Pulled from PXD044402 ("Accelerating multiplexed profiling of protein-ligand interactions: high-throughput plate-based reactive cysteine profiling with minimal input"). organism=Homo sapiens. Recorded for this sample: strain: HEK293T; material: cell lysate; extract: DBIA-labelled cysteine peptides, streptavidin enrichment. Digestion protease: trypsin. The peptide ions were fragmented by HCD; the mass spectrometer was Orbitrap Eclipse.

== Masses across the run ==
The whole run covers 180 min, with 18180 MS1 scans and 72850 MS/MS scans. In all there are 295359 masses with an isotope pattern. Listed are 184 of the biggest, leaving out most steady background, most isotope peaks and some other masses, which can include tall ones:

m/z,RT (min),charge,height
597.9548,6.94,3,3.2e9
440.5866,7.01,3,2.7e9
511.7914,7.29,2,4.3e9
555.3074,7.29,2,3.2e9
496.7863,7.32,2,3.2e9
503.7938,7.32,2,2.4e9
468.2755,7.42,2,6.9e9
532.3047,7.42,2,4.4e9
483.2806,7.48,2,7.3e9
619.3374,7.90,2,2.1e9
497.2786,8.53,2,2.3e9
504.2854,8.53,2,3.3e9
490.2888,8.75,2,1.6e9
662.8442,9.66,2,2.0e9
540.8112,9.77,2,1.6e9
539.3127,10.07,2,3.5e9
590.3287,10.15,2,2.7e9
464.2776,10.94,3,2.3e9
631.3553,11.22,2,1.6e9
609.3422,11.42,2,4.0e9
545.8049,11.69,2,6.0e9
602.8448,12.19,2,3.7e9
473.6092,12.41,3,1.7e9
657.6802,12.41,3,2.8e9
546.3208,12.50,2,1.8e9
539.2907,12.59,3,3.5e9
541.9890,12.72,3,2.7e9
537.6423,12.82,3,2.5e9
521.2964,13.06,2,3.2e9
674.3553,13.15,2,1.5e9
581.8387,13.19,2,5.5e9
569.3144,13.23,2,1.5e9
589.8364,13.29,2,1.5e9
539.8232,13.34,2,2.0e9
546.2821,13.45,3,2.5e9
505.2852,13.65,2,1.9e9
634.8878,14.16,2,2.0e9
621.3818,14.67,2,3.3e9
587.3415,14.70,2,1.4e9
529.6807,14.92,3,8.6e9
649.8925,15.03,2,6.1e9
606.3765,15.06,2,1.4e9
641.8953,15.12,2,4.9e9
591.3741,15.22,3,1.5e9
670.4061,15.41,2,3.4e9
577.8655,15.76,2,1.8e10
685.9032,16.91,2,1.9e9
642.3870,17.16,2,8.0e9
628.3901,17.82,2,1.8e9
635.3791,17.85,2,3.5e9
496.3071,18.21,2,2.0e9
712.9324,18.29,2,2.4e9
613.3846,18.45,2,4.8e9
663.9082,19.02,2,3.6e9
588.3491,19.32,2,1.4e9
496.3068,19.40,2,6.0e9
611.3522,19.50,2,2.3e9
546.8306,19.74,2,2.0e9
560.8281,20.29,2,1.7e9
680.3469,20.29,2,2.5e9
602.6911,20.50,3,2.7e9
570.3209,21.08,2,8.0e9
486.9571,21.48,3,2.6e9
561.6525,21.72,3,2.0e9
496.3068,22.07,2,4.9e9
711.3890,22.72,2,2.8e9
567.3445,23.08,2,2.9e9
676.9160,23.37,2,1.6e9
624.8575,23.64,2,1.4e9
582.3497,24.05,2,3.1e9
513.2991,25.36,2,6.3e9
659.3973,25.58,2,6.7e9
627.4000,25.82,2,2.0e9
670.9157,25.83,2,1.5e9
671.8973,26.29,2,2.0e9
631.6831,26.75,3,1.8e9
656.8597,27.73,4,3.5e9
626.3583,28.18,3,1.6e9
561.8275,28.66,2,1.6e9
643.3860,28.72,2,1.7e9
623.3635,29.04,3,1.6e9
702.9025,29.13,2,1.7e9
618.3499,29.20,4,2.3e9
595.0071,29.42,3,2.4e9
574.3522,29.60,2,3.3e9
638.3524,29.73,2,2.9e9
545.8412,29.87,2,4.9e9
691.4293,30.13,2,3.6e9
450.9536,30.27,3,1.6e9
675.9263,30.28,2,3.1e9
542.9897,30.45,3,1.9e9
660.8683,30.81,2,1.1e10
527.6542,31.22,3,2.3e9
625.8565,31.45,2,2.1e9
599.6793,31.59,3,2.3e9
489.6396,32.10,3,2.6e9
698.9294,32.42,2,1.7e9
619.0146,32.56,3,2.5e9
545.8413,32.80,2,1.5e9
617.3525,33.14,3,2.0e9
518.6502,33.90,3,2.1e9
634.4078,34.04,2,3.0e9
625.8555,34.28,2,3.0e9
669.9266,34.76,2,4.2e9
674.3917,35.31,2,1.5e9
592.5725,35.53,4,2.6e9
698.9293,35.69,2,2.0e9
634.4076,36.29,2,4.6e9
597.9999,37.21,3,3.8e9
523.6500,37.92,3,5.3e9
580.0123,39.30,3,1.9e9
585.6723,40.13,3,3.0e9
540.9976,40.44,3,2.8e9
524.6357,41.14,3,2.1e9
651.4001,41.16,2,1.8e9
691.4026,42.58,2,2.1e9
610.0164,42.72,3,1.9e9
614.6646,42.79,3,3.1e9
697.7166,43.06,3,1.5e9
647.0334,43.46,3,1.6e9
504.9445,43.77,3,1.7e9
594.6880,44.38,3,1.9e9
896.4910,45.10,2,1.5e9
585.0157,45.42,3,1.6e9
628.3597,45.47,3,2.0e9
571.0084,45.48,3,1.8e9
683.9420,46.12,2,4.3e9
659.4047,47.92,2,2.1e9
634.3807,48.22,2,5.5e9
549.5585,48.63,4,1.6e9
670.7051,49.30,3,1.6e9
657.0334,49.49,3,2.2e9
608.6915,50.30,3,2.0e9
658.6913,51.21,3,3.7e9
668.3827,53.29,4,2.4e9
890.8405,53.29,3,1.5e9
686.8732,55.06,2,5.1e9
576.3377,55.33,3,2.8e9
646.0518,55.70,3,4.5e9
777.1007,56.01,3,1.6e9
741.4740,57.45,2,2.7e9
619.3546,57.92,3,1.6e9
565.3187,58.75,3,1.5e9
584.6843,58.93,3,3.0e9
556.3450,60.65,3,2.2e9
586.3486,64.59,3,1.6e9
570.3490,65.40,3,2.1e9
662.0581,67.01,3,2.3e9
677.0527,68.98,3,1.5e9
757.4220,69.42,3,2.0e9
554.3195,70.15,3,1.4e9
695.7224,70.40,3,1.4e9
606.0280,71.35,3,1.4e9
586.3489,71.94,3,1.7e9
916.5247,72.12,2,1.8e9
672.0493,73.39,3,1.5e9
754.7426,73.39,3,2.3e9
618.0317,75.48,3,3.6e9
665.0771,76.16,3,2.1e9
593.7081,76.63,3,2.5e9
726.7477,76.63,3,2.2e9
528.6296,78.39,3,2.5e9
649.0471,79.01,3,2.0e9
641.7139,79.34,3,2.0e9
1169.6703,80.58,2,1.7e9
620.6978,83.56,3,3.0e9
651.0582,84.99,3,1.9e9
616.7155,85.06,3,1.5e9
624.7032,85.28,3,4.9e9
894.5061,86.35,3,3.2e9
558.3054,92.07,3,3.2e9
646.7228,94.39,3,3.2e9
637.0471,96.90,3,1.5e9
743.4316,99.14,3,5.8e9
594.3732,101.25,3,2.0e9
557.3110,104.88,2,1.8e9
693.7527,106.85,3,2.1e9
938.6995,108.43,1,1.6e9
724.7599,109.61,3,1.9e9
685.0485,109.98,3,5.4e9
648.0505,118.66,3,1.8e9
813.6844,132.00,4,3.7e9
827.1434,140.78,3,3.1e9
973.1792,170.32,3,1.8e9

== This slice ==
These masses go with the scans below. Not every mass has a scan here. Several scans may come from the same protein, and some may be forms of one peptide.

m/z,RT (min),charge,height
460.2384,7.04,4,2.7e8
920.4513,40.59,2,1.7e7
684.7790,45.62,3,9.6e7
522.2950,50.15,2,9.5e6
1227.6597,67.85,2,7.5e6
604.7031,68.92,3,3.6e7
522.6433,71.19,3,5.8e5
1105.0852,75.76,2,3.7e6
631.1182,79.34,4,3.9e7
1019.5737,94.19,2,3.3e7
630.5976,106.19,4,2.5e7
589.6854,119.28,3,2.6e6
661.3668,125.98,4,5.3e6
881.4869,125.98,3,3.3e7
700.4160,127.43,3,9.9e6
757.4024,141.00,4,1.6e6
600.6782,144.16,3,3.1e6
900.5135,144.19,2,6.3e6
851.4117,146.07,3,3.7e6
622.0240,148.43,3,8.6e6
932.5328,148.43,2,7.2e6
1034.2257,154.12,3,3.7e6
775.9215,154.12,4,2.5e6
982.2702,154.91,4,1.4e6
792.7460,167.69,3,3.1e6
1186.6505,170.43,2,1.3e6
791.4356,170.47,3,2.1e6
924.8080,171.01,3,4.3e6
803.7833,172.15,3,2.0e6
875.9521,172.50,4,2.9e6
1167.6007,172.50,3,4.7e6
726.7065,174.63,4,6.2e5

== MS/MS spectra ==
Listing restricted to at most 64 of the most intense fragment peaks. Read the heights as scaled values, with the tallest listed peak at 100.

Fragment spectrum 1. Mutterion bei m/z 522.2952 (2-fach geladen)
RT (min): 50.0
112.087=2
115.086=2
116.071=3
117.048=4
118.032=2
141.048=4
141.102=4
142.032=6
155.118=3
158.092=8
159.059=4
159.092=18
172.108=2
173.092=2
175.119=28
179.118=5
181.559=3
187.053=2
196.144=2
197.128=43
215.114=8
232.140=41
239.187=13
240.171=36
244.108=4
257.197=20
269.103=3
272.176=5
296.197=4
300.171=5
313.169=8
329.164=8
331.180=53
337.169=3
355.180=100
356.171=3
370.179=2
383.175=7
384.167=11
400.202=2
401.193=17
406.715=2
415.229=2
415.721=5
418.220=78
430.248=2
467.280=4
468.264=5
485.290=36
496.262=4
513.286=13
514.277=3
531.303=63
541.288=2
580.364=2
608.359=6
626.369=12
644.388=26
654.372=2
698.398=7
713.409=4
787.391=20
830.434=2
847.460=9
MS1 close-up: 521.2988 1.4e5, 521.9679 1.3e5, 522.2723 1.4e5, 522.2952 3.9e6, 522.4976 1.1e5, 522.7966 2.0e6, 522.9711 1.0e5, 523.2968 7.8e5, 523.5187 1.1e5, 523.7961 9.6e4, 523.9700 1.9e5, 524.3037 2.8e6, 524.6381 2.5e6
Top hit: unidentified

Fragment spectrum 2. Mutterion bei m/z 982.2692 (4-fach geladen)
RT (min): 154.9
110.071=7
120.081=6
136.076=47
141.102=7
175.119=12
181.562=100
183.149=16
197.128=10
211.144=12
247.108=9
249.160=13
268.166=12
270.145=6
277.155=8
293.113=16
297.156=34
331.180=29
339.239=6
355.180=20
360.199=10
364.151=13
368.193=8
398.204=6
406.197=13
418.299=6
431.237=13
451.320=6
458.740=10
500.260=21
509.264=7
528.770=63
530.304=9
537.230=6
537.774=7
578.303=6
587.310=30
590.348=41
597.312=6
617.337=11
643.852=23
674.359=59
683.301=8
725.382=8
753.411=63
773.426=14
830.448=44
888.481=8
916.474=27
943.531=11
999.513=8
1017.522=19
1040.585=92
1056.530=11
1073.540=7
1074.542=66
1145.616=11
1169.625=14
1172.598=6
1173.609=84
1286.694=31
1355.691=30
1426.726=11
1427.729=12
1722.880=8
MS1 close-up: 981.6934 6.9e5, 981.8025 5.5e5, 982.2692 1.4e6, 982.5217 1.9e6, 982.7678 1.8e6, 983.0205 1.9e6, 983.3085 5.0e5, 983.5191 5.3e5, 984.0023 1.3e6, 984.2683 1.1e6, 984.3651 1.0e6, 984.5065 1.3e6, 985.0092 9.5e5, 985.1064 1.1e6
Top hit: (tmtpro)-GLDYYTGVIYEAVLLQTPAQAGEEPLGVGSVAAGGR
Assignment confidence: 0.98
Lower-ranked matches: none found
From: Histidine--tRNA ligase, cytoplasmic (HARS1, P12081)
Identified fragments:
mz,ion
1040.59,y12+
1173.61,b8+
1074.54,b7+
753.41,b4+
674.36,y8+
136.08,Y immonium
830.45,y10+
590.35,b3+
297.16,int. PAQ
1286.69,b9+
1355.69,y15+
916.47,b5+
1017.52,b6+
183.15,int. PL-CO
293.11,int. YE
773.43,y9+
1169.63,y13+
364.15,int. YEA
406.20,int. IYE
431.24,y5+
249.16,int. IY-CO
1427.73,y16+ isotope
175.12,y1+
268.17,int. PLG
211.14,int. PL
1426.73,y16+
1056.53,b7-H2O+
617.34,y7+
943.53,y11+
1145.62,a8+
360.20,y4+
530.30,y6+
1722.88,y19+
368.19,int. PAQA
888.48,a5+
277.16,int. IY
999.51,b6-H2O+
398.20,int. QTPA
270.15,int. TPA

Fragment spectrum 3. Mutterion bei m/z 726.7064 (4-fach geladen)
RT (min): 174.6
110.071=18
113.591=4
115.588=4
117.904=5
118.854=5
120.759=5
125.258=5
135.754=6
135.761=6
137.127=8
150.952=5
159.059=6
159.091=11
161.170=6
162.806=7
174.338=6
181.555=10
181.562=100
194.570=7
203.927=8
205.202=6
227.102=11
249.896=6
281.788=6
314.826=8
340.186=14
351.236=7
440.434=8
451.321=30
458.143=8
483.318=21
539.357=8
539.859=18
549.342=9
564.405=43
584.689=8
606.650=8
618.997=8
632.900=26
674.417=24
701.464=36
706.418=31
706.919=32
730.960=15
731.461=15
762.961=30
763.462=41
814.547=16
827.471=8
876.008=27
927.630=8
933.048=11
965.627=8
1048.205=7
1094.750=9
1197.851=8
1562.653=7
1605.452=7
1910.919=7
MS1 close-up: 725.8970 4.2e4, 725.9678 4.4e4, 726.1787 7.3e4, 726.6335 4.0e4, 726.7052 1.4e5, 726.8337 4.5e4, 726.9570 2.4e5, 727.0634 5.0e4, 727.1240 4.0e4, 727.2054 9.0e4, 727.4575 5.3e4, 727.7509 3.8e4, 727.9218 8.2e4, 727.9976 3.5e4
Top hit: (tmtpro)-K(tmtpro)LDLWM(ox)LPEILIIHLK(tmtpro)
Assignment confidence: 0.99
Lower-ranked matches: none found
From: Ubiquitin carboxyl-terminal hydrolase 11 (USP11, P51784)
Identified fragments:
mz,ion
564.41,y2+
763.46,b7++ isotope
701.46,y3+
706.92,b6++ isotope
706.42,b6++
762.96,b7++
451.32,y1+
876.01,b9++
632.90,b5++
483.32,b3++
539.86,b4++
110.07,H immonium
814.55,y4+
340.19,int. LPE
159.09,W immonium
927.63,y5+
965.63,b3+
351.24,y3++

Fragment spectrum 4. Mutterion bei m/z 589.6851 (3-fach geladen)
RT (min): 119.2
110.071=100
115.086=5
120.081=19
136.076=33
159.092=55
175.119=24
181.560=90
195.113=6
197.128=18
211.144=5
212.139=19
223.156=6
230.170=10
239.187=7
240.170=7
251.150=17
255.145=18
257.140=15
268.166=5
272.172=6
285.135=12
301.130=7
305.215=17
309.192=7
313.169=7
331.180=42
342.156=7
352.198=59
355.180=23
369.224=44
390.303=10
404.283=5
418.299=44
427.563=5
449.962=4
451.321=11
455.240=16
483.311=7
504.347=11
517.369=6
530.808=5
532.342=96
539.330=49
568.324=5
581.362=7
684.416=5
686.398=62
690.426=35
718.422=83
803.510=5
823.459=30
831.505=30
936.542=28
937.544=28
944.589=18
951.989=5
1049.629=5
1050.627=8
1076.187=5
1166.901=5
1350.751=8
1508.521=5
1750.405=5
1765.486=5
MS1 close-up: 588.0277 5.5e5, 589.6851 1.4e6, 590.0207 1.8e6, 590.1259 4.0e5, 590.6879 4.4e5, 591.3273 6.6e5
Top hit: (tmtpro)-LNWILHFGLPPR
Assignment confidence: 0.99
Lower-ranked matches: none found
From: 2-hydroxyacyl-CoA lyase 1 (HACL1, Q9UJ83)
Identified fragments:
mz,ion
110.07,H immonium
532.34,b2+
718.42,b3+
686.40,y6+
352.20,y3-NH3+
159.09,W immonium
539.33,y5+
369.22,y3+
418.30,b1+
690.43,a3+
823.46,y7+
831.51,b4+
937.54,y8+ isotope
936.54,y8+
175.12,y1+
120.08,F immonium
944.59,b5+
255.15,y2-NH3+
305.22,cleaved tag
251.15,int. LH
455.24,int. LHFG
257.14,int. HF-CO
285.14,int. HF
504.35,a2+
390.30,a1+
342.16,int. HFG
301.13,int. NW
195.11,int. PP
272.17,y2+
223.16,int. LH-CO
803.51,a4+
211.14,int. LP
1049.63,y9+
268.17,int. GLP

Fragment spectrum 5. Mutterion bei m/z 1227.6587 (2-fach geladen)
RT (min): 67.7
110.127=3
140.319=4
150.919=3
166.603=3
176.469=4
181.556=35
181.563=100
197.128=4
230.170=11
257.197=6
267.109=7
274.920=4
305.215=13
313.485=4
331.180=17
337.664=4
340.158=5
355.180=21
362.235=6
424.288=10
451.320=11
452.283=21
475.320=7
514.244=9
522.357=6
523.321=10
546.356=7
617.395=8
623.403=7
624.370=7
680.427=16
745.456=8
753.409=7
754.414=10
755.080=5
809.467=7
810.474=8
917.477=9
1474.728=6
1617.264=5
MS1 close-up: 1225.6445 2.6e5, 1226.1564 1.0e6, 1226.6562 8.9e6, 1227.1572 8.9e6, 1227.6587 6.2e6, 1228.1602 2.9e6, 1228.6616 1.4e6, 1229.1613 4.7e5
Top hit: (tmtpro)-FAQQITGMRFC(cam)EASAK(tmtpro) at M+1
Assignment confidence: 0.90
Lower-ranked matches: none found
From: Ras-related protein Rab-12 (RAB12, Q6IQ22)
Identified fragments:
mz,ion
452.28,b1+
680.43,y4+
305.22,cleaved tag
451.32,y1+
424.29,a1+
523.32,b2+
810.47,y5+ isotope
809.47,y5+
522.36,y2+

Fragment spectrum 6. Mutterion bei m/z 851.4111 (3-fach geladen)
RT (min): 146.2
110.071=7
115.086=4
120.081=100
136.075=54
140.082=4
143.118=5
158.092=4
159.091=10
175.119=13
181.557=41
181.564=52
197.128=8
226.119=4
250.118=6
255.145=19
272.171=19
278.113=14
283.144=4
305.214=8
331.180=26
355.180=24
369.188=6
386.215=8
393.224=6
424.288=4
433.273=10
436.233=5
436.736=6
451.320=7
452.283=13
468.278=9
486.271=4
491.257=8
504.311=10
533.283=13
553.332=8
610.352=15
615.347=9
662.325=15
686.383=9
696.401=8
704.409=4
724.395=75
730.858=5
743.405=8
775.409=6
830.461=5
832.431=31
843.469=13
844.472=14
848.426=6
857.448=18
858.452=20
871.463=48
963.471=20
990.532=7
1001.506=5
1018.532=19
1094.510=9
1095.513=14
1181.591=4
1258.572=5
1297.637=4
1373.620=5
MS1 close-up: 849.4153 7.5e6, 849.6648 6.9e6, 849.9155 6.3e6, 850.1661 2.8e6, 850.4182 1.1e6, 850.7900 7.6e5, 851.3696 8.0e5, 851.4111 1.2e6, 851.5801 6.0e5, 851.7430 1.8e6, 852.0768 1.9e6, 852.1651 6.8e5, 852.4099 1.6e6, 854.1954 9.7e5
Top hit: (tmtpro)-FTGNFFYNYMMGIEFNPR
Assignment confidence: 0.99
Lower-ranked matches: none found
From: 7-dehydrocholesterol reductase (DHCR7, Q9UBM7)
Identified fragments:
mz,ion
120.08,F immonium
724.40,b4+
136.08,Y immonium
871.46,b5+
832.43,y7+
963.47,y8+
272.17,y2+
255.15,y2-NH3+
1018.53,b6+
662.33,y5+
610.35,b3+
278.11,int. YN
175.12,y1+
843.47,a5+
452.28,b1+
533.28,y4+
1094.51,y9+
386.22,y3+
553.33,b2+
696.40,a4+
305.21,cleaved tag
990.53,a6+
250.12,int. YN-CO
369.19,y3-NH3+
775.41,y6+
1001.51,b6-NH3+
158.09,y1-NH3+
1181.59,b7+
424.29,a1+

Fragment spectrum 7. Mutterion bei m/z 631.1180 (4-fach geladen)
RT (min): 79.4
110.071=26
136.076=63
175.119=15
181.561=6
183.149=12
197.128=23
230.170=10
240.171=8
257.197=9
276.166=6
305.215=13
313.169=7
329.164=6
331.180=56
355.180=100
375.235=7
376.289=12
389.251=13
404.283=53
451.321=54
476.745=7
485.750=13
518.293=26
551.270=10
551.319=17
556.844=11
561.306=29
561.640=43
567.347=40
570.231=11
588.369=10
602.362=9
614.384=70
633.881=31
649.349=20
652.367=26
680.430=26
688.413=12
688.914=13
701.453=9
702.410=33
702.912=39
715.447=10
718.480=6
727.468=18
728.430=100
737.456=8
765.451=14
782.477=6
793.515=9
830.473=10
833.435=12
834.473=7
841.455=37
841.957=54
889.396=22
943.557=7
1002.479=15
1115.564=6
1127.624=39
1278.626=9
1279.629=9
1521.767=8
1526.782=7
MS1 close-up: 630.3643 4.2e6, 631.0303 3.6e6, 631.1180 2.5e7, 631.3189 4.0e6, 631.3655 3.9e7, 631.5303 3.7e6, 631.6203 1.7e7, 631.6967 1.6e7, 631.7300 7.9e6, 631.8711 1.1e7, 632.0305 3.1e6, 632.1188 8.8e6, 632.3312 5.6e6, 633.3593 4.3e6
Top hit: (tmtpro)-VYLLYRPGHYDILYK(tmtpro)
Assignment confidence: 0.99
Lower-ranked matches: none found
From: Ubiquitin thioesterase OTUB1 (OTUB1, Q96FW1)
Identified fragments:
mz,ion
614.38,y2+
136.08,Y immonium
451.32,y1+
841.96,b11++ isotope
404.28,b1+
561.64,b11+++ isotope
567.35,b2+
702.91,b9++ isotope
841.46,b11++
702.41,b9++
633.88,b8++
561.31,b11+++
680.43,b3+
110.07,H immonium
727.47,y3+
305.22,cleaved tag
376.29,a1+
556.84,b6++
570.23,int. PGHYD
793.52,b4+

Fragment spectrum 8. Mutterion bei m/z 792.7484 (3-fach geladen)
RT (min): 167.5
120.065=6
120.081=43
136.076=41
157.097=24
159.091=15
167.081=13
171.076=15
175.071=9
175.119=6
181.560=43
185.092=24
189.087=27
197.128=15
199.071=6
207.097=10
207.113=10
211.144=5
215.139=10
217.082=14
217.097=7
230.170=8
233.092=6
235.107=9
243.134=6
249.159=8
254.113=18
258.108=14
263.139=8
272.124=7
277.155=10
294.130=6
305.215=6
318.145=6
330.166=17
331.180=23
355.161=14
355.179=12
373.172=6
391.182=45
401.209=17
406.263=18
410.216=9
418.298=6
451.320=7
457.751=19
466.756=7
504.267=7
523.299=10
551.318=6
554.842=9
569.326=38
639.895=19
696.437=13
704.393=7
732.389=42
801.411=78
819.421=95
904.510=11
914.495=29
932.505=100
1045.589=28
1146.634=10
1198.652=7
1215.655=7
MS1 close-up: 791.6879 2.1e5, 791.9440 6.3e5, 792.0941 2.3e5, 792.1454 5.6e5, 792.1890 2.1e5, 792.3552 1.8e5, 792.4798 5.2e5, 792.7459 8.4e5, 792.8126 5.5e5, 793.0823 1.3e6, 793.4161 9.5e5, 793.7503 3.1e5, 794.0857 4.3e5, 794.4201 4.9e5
Top hit: (tmtpro)-TYYSLITSFSELYLPSST
Assignment confidence: 0.99
Lower-ranked matches: none found
From: Enolase-phosphatase E1 (ENOPH1, Q9UHY7)
Identified fragments:
mz,ion
932.51,b5+
819.42,b4+
801.41,b4-H2O+
391.18,y4+
120.08,F immonium
732.39,b3+
136.08,Y immonium
569.33,b2+
914.50,b5-H2O+
1045.59,b6+
189.09,y2-H2O+
185.09,int. PS
157.10,int. PS-CO
406.26,b1+
254.11,int. PSS-H2O
330.17,int. SEL
197.13,int. IT-H2O
217.08,int. SE
167.08,int. PS-H2O
904.51,a5+
207.10,y2+
1146.63,b7+
277.16,int. LY
215.14,int. IT
207.11,int. SF-CO
175.07,int. SS
235.11,int. SF
249.16,int. LY-CO
217.10,int. SF-H2O
704.39,a3+
272.12,int. PSS
1215.66,b8-H2O+
504.27,y5+
373.17,y4-H2O+
294.13,y3+
551.32,b2-H2O+
305.22,cleaved tag
120.07,y1+
199.07,int. SE-H2O
243.13,int. EL
211.14,int. LP

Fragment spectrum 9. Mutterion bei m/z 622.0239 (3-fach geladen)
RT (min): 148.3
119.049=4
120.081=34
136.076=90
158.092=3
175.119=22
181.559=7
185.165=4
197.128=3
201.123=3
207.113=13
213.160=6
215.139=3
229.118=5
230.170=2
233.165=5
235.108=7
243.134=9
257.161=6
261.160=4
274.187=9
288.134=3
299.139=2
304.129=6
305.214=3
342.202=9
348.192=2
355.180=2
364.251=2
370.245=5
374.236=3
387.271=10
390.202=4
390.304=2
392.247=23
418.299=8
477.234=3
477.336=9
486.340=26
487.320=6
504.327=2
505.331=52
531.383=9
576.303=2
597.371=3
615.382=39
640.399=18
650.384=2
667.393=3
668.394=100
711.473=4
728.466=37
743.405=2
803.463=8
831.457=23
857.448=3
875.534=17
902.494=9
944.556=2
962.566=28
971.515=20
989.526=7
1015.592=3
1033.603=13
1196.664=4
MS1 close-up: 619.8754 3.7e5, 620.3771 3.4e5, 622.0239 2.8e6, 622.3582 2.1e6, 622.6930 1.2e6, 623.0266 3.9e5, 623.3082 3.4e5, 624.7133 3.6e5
Top hit: (tmtpro)-SLYYASFLEVLVR
Assignment confidence: 0.99
Lower-ranked matches: none found
From: Eukaryotic translation initiation factor 3 subunit J (EIF3J, O75822)
Identified fragments:
mz,ion
668.39,b3+
136.08,Y immonium
505.33,b2+
615.38,y5+
728.47,y6+
120.08,F immonium
962.57,y8+
486.34,y4+
831.46,b4+
392.25,b1+
175.12,y1+
971.52,b6-H2O+
640.40,a3+
875.53,y7+
207.11,int. YA-CO
1033.60,y9+
387.27,y3+
342.20,int. LEV
477.34,a2+
902.49,b5+
274.19,y2+
243.13,int. LE
803.46,a4+
989.53,b6+
235.11,int. YA
257.16,y2-NH3+
213.16,int. VL
487.32,b2-H2O+
229.12,int. EV
233.17,int. FL-CO
370.25,y3-NH3+
390.20,int. FLE
261.16,int. FL
185.17,int. VL-CO
1196.66,y10+
305.21,cleaved tag
597.37,y5-H2O+
1015.59,y9-H2O+
158.09,y1-NH3+
477.23,int. SFLE
215.14,int. LE-CO
201.12,int. EV-CO
348.19,int. SFL
364.25,a1+
944.56,y8-H2O+
650.38,b3-H2O+

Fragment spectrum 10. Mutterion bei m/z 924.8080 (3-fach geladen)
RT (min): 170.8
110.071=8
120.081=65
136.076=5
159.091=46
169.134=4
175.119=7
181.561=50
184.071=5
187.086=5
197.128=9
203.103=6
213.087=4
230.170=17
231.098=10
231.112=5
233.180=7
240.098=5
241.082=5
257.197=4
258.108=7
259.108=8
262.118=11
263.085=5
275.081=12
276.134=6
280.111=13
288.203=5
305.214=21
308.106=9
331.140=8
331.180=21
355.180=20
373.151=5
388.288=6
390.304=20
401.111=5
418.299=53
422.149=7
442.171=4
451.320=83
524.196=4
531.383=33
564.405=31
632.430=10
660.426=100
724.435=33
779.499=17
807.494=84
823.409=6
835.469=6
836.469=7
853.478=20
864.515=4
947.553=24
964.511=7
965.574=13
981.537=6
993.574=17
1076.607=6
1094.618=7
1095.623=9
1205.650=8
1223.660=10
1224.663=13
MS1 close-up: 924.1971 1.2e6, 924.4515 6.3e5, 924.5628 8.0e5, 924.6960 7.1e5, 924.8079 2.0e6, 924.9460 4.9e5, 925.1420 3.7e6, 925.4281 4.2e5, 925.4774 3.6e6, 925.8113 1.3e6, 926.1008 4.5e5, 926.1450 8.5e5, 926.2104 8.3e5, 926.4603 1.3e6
Top hit: (tmtpro)-ILEFWTEFNC(cam)FQEC(cam)LK(tmtpro)
Assignment confidence: 0.99
Lower-ranked matches: none found
From: Isoleucine--tRNA ligase, cytoplasmic (IARS1, P41252)
Identified fragments:
mz,ion
660.43,b3+
807.49,b4+
451.32,y1+
120.08,F immonium
418.30,b1+
159.09,W immonium
531.38,b2+
724.44,y3+
564.41,y2+
305.21,cleaved tag
390.30,a1+
853.48,y4+
993.57,b5+
779.50,a4+
280.11,int. C(cam)F-CO
1224.66,b7+ isotope
965.57,a5+
275.08,int. NC(cam)
262.12,int. FN
632.43,a3+
1223.66,b7+
231.10,int. TE
1095.62,b6+ isotope
308.11,int. C(cam)F
1205.65,b7-H2O+
964.51,y5-NH3+
1094.62,b6+
422.15,int. FNC(cam)
258.11,int. QE
981.54,y5+
276.13,int. FQ
1076.61,b6-H2O+
835.47,y4-H2O+
203.10,int. TE-CO
240.10,int. QE-H2O
213.09,int. TE-H2O

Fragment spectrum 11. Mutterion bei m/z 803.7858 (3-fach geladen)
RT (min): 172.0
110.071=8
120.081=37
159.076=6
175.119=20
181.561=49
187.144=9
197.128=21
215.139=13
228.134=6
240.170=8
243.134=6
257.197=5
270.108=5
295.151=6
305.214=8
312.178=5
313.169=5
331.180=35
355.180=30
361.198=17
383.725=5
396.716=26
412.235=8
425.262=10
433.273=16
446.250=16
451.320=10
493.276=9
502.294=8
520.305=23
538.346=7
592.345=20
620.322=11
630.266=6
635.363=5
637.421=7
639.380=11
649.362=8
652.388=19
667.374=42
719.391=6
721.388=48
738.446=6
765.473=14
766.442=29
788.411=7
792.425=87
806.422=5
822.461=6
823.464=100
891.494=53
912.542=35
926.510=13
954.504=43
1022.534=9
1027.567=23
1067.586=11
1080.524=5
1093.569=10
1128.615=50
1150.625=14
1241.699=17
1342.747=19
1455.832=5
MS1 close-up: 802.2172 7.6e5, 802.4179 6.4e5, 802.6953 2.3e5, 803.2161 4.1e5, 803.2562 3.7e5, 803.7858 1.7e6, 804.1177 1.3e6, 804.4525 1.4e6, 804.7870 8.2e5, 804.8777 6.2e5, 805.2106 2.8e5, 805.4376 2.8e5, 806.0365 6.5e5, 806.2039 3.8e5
Top hit: (tmtpro)-QSFVGMLTITDFINILHR
Assignment confidence: 0.99
Lower-ranked matches: none found
From: 5'-AMP-activated protein kinase subunit gamma-1 (PRKAG1, P54619) (or a close relative)
Identified fragments:
mz,ion
823.46,b5+
1128.62,y9+
954.50,b6+
667.37,b3+
120.08,F immonium
912.54,y7+
766.44,b4+
1027.57,y8+
520.31,b2+
197.13,int. LT-H2O
175.12,y1+
652.39,y5+
1342.75,y11+
1241.70,y10+
433.27,b1+
1150.63,b8-H2O+
765.47,y6+
215.14,int. LT
926.51,a6+
1067.59,b7+
639.38,a3+
425.26,y3+
187.14,int. LT-CO
649.36,b3-H2O+
110.07,H immonium
305.21,cleaved tag
502.29,b2-H2O+
538.35,y4+
738.45,a4+
295.15,y2-NH3+
228.13,int. IN
312.18,y2+
635.36,y5-NH3+
1455.83,y12+

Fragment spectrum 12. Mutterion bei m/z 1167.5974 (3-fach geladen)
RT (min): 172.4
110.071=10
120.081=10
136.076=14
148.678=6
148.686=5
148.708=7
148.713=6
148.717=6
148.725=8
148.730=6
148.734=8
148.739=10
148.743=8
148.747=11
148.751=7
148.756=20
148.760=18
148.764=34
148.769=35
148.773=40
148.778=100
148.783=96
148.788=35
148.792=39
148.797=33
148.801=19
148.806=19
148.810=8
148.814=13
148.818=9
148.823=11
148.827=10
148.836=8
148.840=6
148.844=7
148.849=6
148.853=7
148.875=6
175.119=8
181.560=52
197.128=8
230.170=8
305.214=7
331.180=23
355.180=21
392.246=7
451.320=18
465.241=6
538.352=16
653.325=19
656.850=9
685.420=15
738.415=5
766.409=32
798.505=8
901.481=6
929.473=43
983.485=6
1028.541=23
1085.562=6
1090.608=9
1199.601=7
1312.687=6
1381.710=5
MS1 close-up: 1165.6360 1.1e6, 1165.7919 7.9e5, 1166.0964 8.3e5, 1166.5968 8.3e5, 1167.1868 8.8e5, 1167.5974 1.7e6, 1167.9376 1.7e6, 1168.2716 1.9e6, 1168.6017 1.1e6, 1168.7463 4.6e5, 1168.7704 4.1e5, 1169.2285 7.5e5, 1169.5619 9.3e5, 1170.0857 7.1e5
Top hit: (tmtpro)-SC(cam)TLYVGNLSFYTTEEQIYELFSK(tmtpro)
Assignment confidence: 0.99
Lower-ranked matches: none found
From: Nuclear cap-binding protein subunit 2 (NCBP2, P52298)
Identified fragments:
mz,ion
929.47,b5+
766.41,b4+
1028.54,b6+
653.33,b3+
451.32,y1+
538.35,y2+
685.42,y3+
136.08,Y immonium
120.08,F immonium
1090.61,y6+
798.51,y4+
1199.60,b8+
305.21,cleaved tag
392.25,b1+
1312.69,b9+
1085.56,b7+
901.48,a5+
1381.71,b10-H2O+
738.42,a4+

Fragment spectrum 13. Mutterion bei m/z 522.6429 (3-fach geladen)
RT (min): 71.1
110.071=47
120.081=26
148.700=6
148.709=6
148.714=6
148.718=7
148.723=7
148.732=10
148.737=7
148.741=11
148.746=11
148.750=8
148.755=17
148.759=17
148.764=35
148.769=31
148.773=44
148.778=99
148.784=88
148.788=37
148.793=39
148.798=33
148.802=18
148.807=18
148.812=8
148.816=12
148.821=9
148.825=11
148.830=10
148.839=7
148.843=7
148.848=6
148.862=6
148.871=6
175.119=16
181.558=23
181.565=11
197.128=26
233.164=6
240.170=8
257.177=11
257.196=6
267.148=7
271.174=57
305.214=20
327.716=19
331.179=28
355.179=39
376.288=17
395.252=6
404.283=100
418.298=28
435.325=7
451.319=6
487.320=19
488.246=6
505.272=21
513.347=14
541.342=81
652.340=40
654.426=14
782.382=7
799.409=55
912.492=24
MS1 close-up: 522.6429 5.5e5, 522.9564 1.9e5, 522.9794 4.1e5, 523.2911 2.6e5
Top hit: (tmtpro)-VHLIFFGSSVR
Assignment confidence: 0.99
Lower-ranked matches: none found
From: CST complex subunit CTC1 (CTC1, Q2NKJ3)
Identified fragments:
mz,ion
404.28,b1+
541.34,b2+
271.17,b2++
799.41,y7+
110.07,H immonium
652.34,y6+
120.08,F immonium
912.49,y8+
505.27,y5+
305.21,cleaved tag
327.72,b3++
376.29,a1+
175.12,y1+
654.43,b3+
513.35,a2+
782.38,y7-NH3+
488.25,y5-NH3+

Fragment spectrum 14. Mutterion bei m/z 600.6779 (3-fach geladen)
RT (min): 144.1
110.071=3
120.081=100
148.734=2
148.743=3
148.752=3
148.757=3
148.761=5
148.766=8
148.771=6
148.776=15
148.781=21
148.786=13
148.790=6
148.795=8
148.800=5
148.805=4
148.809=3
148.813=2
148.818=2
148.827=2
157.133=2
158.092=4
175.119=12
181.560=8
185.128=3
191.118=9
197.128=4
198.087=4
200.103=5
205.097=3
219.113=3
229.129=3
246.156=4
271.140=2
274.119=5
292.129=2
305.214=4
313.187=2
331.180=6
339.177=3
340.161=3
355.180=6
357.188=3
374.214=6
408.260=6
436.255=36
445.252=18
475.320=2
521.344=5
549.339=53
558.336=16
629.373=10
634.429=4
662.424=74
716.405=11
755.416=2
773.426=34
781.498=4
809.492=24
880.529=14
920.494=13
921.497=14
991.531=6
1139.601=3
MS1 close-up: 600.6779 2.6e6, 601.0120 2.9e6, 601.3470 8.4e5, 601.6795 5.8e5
Top hit: (tmtpro)-MILFAFGSALAQAR
Assignment confidence: 0.99
Lower-ranked matches: none found
From: Large ribosomal subunit protein mL37 (MRPL37, Q9BZE1)
Identified fragments:
mz,ion
120.08,F immonium
662.42,b3+
549.34,b2+
436.26,b1+
773.43,y8+
809.49,b4+
445.25,y4+
558.34,y5+
880.53,b5+
921.50,y9+ isotope
920.49,y9+
175.12,y1+
716.41,y7+
629.37,y6+
191.12,int. FA-CO
408.26,a1+
991.53,y10+
374.21,y3+
521.34,a2+
274.12,int. FGS-H2O
200.10,int. AQ
634.43,a3+
305.21,cleaved tag
781.50,a4+
158.09,y1-NH3+
246.16,y2+
205.10,int. FG
229.13,y2-NH3+
219.11,int. FA
357.19,y3-NH3+
185.13,int. AL
755.42,y8-H2O+
157.13,int. AL-CO
292.13,int. FGS
313.19,int. LAQ
271.14,int. AQA

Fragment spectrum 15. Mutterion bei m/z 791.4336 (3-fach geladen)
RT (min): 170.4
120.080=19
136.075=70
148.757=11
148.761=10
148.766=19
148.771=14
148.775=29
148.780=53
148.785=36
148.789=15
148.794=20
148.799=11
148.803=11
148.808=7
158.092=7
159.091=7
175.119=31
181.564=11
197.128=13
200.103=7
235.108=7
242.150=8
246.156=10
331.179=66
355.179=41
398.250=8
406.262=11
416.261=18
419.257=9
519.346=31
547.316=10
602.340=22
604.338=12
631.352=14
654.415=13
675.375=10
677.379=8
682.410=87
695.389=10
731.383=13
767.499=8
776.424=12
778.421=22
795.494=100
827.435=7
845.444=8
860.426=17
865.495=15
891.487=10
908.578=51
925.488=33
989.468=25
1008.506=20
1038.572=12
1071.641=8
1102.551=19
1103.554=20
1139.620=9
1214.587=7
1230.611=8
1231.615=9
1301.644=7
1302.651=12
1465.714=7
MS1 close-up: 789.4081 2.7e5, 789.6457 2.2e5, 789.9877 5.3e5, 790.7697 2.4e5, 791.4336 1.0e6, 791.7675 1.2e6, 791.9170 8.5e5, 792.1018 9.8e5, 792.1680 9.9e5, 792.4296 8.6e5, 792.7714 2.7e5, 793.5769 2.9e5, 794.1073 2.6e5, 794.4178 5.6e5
Top hit: (tmtpro)-TLYLLYAQLEEEWGLAR
Assignment confidence: 0.99
Lower-ranked matches: none found
From: Pre-mRNA-splicing factor SYF1 (XAB2, Q9HCS7)
Identified fragments:
mz,ion
795.49,b4+
682.41,b3+
136.08,Y immonium
908.58,b5+
519.35,b2+
175.12,y1+
989.47,y8+
602.34,y5+
1103.55,y9+ isotope
1102.55,y9+
416.26,y4+
860.43,y7+
654.42,a3+
731.38,y6+
406.26,b1+
246.16,y2+
1231.62,y10+ isotope
398.25,y4-H2O+
1071.64,b6+
1230.61,y10+
767.50,a4+
242.15,int. QL
158.09,y1-NH3+
235.11,int. YA
159.09,W immonium
200.10,int. AQ
1301.64,y11+

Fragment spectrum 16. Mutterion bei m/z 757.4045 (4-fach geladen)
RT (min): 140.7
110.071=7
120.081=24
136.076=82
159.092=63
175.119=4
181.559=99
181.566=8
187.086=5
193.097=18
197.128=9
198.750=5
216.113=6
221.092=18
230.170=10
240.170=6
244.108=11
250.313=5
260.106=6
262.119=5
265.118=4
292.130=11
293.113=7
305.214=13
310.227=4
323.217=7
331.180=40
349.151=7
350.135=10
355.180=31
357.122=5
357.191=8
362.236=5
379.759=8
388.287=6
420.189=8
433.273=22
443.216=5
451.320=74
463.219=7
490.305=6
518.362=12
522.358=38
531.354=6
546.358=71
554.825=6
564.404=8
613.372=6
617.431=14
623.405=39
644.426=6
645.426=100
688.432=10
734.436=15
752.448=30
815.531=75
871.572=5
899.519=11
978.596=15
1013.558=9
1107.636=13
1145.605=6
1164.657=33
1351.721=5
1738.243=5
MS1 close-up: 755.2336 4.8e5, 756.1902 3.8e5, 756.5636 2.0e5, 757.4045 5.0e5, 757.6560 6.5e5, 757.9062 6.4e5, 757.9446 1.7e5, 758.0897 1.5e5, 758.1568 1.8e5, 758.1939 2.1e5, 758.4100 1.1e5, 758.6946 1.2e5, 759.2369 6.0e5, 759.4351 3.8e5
Top hit: (tmtpro)-GALVLGYEGWLAGYQMNFETAK(tmtpro)
Assignment confidence: 0.99
Lower-ranked matches: none found
From: Non-selective voltage-gated ion channel VDAC1 (VDAC1, P21796)
Identified fragments:
mz,ion
645.43,b4+
136.08,Y immonium
815.53,b6+
451.32,y1+
546.36,b3+
159.09,W immonium
623.41,y3+
522.36,y2+
1164.66,b9+
752.45,y4+
120.08,F immonium
433.27,b2+
193.10,int. GY-CO
221.09,int. GY
734.44,y4-H2O+
978.60,b7+
617.43,a4+
305.21,cleaved tag
1107.64,b8+
518.36,a3+
899.52,y5+
292.13,int. YQ
244.11,int. GW
350.14,int. GYE
1013.56,y6+
420.19,int. AGYQ
357.19,int. GWL
463.22,int. LGYE
349.15,int. GYQ
293.11,int. YE
216.11,int. GW-CO
260.11,int. QM
262.12,int. NF
362.24,b1+
265.12,int. YE-CO

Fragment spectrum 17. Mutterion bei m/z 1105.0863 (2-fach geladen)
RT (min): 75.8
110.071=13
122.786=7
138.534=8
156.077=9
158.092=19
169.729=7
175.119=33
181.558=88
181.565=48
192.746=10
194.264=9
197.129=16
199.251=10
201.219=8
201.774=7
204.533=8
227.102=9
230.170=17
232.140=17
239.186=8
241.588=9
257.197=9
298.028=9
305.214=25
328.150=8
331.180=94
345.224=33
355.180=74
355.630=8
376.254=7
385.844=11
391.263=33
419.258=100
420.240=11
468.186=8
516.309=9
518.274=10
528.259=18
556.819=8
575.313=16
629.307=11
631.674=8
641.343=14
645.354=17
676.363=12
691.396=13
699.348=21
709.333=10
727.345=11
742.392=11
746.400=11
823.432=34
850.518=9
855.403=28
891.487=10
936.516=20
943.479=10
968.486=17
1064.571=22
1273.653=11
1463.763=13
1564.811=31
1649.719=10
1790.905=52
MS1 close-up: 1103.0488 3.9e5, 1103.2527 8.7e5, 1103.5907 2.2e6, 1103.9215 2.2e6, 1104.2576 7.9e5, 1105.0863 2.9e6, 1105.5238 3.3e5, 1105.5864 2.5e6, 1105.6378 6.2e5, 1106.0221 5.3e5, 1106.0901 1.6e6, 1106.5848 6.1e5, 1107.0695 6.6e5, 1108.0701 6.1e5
Top hit: not identified

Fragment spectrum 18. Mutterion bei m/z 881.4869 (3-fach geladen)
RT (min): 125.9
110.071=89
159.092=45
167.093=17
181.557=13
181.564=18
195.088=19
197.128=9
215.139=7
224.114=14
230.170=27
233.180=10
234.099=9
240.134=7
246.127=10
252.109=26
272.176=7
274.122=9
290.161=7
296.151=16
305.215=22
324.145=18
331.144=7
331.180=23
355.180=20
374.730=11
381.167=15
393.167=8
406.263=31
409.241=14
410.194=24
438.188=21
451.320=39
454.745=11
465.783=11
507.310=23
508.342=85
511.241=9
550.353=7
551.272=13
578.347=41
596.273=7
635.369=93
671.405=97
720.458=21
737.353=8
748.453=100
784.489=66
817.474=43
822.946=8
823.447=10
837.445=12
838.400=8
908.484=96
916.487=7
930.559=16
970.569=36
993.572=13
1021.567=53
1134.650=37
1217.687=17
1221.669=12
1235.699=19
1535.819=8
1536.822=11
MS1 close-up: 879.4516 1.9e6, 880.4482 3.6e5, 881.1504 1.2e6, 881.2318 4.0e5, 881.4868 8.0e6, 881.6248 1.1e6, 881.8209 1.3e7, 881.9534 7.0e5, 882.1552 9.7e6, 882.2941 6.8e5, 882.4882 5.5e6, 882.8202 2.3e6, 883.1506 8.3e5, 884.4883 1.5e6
Top hit: (tmtpro)-TTAGLC(cam)LLTWGGHWLYGK(tmtpro)
Assignment confidence: 0.99
Lower-ranked matches: none found
From: Acylglycerol kinase, mitochondrial (AGK, Q53H12)
Identified fragments:
mz,ion
748.45,b5+
671.41,y3+
908.48,b6+
635.37,b4+
110.07,H immonium
508.34,y2+
784.49,y4+
1021.57,b7+
159.09,W immonium
578.35,b3+
451.32,y1+
1134.65,b8+
970.57,y5+
406.26,b1+
252.11,int. GGH
507.31,b2+
305.22,cleaved tag
438.19,int. WGGH
720.46,a5+
1235.70,b9+
195.09,int. GH
324.15,int. HW
1217.69,b9-H2O+
167.09,int. GH-CO
296.15,int. HW-CO
381.17,int. GHW
993.57,a7+
1221.67,y8+
1536.82,b12+ isotope
246.13,int. LC(cam)-CO
197.13,int. LT-H2O
274.12,int. LC(cam)
1535.82,b12+
331.14,int. GLC(cam)
550.35,a3+
215.14,int. LT

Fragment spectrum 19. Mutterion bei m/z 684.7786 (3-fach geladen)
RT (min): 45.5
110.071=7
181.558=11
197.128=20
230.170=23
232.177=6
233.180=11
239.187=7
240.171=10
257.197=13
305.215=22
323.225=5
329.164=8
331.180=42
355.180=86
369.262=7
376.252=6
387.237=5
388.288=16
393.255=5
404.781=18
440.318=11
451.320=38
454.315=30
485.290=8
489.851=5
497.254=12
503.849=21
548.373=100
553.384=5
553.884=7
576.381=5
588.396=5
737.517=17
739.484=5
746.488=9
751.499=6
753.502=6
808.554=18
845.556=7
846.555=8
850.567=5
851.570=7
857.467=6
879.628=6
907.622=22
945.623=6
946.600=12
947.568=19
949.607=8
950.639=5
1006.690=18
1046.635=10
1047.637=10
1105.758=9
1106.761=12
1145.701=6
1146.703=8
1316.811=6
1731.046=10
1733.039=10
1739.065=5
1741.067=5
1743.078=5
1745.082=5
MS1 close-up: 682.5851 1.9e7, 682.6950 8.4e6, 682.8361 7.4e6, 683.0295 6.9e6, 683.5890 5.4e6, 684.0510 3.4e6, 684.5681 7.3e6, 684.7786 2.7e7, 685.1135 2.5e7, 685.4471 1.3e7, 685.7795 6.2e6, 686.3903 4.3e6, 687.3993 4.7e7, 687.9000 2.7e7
Top hit: unassigned

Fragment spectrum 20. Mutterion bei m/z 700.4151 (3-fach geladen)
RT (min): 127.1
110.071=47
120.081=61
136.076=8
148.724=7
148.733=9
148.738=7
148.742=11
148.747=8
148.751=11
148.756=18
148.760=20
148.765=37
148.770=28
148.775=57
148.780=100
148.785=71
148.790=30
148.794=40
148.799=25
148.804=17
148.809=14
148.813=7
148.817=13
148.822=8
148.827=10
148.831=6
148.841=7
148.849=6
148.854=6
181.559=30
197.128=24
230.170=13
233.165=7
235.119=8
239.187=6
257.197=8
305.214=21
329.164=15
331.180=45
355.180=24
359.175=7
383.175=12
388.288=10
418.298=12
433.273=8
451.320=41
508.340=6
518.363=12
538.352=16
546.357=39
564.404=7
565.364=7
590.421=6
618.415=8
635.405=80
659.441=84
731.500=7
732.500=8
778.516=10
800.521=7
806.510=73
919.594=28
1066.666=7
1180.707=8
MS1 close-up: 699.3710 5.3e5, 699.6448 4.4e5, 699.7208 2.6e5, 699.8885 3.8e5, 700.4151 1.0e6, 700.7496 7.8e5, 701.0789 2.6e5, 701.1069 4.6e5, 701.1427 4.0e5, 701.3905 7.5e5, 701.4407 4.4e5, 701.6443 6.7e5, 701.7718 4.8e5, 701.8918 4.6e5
Top hit: (tmtpro)-AGLLFIFNFHPSK(tmtpro)
Assignment confidence: 0.99
Lower-ranked matches: none found
From: 1,4-alpha-glucan-branching enzyme (GBE1, Q04446)
Identified fragments:
mz,ion
659.44,b4+
635.41,y3+
806.51,b5+
120.08,F immonium
110.07,H immonium
451.32,y1+
546.36,b3+
919.59,b6+
305.21,cleaved tag
538.35,y2+
518.36,a3+
778.52,a5+
1180.71,b8+
433.27,b2+
1066.67,b7+

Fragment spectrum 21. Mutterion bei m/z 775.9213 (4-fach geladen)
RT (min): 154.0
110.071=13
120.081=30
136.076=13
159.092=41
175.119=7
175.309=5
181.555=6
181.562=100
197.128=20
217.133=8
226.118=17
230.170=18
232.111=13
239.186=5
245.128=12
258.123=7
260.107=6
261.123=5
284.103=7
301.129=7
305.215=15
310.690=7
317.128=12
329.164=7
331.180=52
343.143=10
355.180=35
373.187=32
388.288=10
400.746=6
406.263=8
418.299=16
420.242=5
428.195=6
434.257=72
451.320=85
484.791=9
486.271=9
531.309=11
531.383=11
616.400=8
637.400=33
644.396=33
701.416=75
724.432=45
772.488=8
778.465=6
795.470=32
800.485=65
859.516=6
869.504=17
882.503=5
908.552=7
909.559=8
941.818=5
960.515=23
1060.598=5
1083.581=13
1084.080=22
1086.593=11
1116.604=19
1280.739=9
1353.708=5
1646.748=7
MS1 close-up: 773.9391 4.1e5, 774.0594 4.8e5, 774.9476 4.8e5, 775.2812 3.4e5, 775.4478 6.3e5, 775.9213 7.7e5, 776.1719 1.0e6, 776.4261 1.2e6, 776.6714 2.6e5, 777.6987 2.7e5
Top hit: (tmtpro)-EPLGVC(cam)VGIGAWNYPFQIASWK(tmtpro)
Assignment confidence: 0.99
Lower-ranked matches: none found
From: 4-trimethylaminobutyraldehyde dehydrogenase (ALDH9A1, P49189)
Identified fragments:
mz,ion
451.32,y1+
701.42,b4+
434.26,b1+
800.49,b5+
724.43,y3+
159.09,W immonium
637.40,y2+
644.40,b3+
373.19,int. PFQ
795.47,y4+
120.08,F immonium
960.52,b6+
1116.60,b8+
305.22,cleaved tag
136.08,Y immonium
232.11,int. VC(cam)-CO
317.13,int. GVC(cam)
245.13,int. PF
531.31,b2+
1280.74,y8+
486.27,int. PFQI
217.13,int. PF-CO
772.49,a5+
406.26,a1+
616.40,a3+
258.12,int. AW
301.13,int. WN
908.55,y5+
310.69,y2-NH3++
260.11,int. VC(cam)
261.12,int. YP

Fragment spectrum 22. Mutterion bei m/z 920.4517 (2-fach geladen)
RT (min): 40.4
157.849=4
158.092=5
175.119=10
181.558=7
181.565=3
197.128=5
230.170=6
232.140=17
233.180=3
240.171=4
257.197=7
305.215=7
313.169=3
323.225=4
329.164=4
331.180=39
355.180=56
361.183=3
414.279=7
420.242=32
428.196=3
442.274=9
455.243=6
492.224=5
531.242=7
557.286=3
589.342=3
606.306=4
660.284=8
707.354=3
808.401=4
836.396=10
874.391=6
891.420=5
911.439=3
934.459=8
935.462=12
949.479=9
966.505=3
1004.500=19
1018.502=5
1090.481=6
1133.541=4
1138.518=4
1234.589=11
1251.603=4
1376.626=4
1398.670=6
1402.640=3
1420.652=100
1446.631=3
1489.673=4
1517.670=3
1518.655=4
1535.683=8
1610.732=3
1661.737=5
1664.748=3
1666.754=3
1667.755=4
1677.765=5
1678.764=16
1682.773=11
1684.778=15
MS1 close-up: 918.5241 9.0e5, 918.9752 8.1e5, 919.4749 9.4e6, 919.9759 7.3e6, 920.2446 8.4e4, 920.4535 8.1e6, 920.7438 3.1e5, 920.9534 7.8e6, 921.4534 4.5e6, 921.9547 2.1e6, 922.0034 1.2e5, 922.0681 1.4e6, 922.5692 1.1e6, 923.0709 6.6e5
Top hit: (tmtpro)-DGETSLVTGEADEGR
Assignment confidence: 0.90
Lower-ranked matches: none found
From: DDB1- and CUL4-associated factor 5 (DCAF5, Q96JK2)
Identified fragments:
mz,ion
1420.65,y14+
420.24,b1+
232.14,y2+
1234.59,y12+
175.12,y1+
305.22,cleaved tag
158.09,y1-NH3+
1133.54,y11+
606.31,b3+
1402.64,y14-H2O+
361.18,y3+
707.35,b4+
911.44,prec-H2O++

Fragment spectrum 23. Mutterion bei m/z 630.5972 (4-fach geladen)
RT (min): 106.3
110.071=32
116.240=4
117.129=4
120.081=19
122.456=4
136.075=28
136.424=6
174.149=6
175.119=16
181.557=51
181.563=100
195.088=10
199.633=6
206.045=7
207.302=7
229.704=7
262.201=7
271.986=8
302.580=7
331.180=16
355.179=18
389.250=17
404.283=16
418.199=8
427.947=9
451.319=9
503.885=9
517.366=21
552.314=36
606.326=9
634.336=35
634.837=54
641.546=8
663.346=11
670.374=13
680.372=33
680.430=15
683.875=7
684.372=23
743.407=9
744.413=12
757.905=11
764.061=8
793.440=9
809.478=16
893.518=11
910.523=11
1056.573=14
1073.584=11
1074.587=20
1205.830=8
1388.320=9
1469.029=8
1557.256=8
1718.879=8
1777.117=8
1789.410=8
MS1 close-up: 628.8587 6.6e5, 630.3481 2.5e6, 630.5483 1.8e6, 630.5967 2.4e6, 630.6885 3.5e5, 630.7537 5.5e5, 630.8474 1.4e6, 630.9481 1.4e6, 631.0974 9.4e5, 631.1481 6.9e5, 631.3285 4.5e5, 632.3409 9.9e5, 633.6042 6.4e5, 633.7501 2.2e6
Top hit: (tmtpro)-VLYETYHGVFVNIQYTLR
Assignment confidence: 0.99
Lower-ranked matches: none found
From: Vacuolar protein sorting-associated protein 26C (VPS26C, O14972)
Identified fragments:
mz,ion
552.31,y4+
634.34,b8++
680.37,y5+
110.07,H immonium
136.08,Y immonium
517.37,b2+
120.08,F immonium
389.25,y3+
175.12,y1+
404.28,b1+
809.48,b4+
680.43,b3+
1073.58,b6+
910.52,b5+
663.35,y5-NH3+
683.88,b9++

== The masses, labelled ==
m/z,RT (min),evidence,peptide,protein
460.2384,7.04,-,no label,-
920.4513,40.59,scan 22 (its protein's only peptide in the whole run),(tmtpro)-DGETSLVTGEADEGR,DCAF5 (rests on one peptide)
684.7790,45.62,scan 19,no label,-
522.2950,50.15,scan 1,no label,-
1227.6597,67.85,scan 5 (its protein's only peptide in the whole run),(tmtpro)-FAQQITGMRFC(cam)EASAK(tmtpro) at M+1,RAB12 (rests on one peptide)
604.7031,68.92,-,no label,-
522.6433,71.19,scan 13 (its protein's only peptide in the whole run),(tmtpro)-VHLIFFGSSVR,CTC1 (rests on one peptide)
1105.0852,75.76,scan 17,no label,-
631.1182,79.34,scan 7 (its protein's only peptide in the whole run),(tmtpro)-VYLLYRPGHYDILYK(tmtpro),OTUB1 (rests on one peptide)
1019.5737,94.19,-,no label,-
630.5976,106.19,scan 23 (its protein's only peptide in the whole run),(tmtpro)-VLYETYHGVFVNIQYTLR,VPS26C (rests on one peptide)
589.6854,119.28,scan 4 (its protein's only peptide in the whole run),(tmtpro)-LNWILHFGLPPR,HACL1 (rests on one peptide)
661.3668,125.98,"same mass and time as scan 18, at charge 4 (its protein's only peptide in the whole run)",(tmtpro)-TTAGLC(cam)LLTWGGHWLYGK(tmtpro),AGK (rests on one peptide)
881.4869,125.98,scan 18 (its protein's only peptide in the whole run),(tmtpro)-TTAGLC(cam)LLTWGGHWLYGK(tmtpro),AGK (rests on one peptide)
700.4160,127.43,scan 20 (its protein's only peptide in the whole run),(tmtpro)-AGLLFIFNFHPSK(tmtpro),GBE1 (rests on one peptide)
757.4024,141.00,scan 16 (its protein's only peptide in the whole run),(tmtpro)-GALVLGYEGWLAGYQMNFETAK(tmtpro),VDAC1 (rests on one peptide)
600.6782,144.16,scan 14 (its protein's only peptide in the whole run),(tmtpro)-MILFAFGSALAQAR,MRPL37 (rests on one peptide)
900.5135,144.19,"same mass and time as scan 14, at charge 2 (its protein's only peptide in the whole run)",(tmtpro)-MILFAFGSALAQAR,MRPL37 (rests on one peptide)
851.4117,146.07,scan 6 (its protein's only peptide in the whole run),(tmtpro)-FTGNFFYNYMMGIEFNPR,DHCR7 (rests on one peptide)
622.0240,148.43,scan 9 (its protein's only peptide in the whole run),(tmtpro)-SLYYASFLEVLVR,EIF3J (rests on one peptide)
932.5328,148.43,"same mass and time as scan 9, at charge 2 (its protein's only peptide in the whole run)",(tmtpro)-SLYYASFLEVLVR,EIF3J (rests on one peptide)
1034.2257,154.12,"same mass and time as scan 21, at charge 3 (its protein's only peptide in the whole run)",(tmtpro)-EPLGVC(cam)VGIGAWNYPFQIASWK(tmtpro),ALDH9A1 (rests on one peptide)
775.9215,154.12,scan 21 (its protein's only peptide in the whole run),(tmtpro)-EPLGVC(cam)VGIGAWNYPFQIASWK(tmtpro),ALDH9A1 (rests on one peptide)
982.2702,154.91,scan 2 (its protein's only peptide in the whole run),(tmtpro)-GLDYYTGVIYEAVLLQTPAQAGEEPLGVGSVAAGGR,HARS1 (rests on one peptide)
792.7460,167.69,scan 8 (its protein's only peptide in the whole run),(tmtpro)-TYYSLITSFSELYLPSST,ENOPH1 (rests on one peptide)
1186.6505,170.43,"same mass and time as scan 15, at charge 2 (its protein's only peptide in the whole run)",(tmtpro)-TLYLLYAQLEEEWGLAR,XAB2 (rests on one peptide)
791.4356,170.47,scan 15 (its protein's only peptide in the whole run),(tmtpro)-TLYLLYAQLEEEWGLAR,XAB2 (rests on one peptide)
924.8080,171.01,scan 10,(tmtpro)-ILEFWTEFNC(cam)FQEC(cam)LK(tmtpro),IARS1
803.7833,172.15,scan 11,(tmtpro)-QSFVGMLTITDFINILHR,PRKAG1 (or a close relative)
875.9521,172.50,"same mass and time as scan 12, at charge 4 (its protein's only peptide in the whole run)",(tmtpro)-SC(cam)TLYVGNLSFYTTEEQIYELFSK(tmtpro),NCBP2 (rests on one peptide)
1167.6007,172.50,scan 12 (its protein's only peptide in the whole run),(tmtpro)-SC(cam)TLYVGNLSFYTTEEQIYELFSK(tmtpro),NCBP2 (rests on one peptide)
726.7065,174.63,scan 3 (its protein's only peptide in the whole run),(tmtpro)-K(tmtpro)LDLWM(ox)LPEILIIHLK(tmtpro),USP11 (rests on one peptide)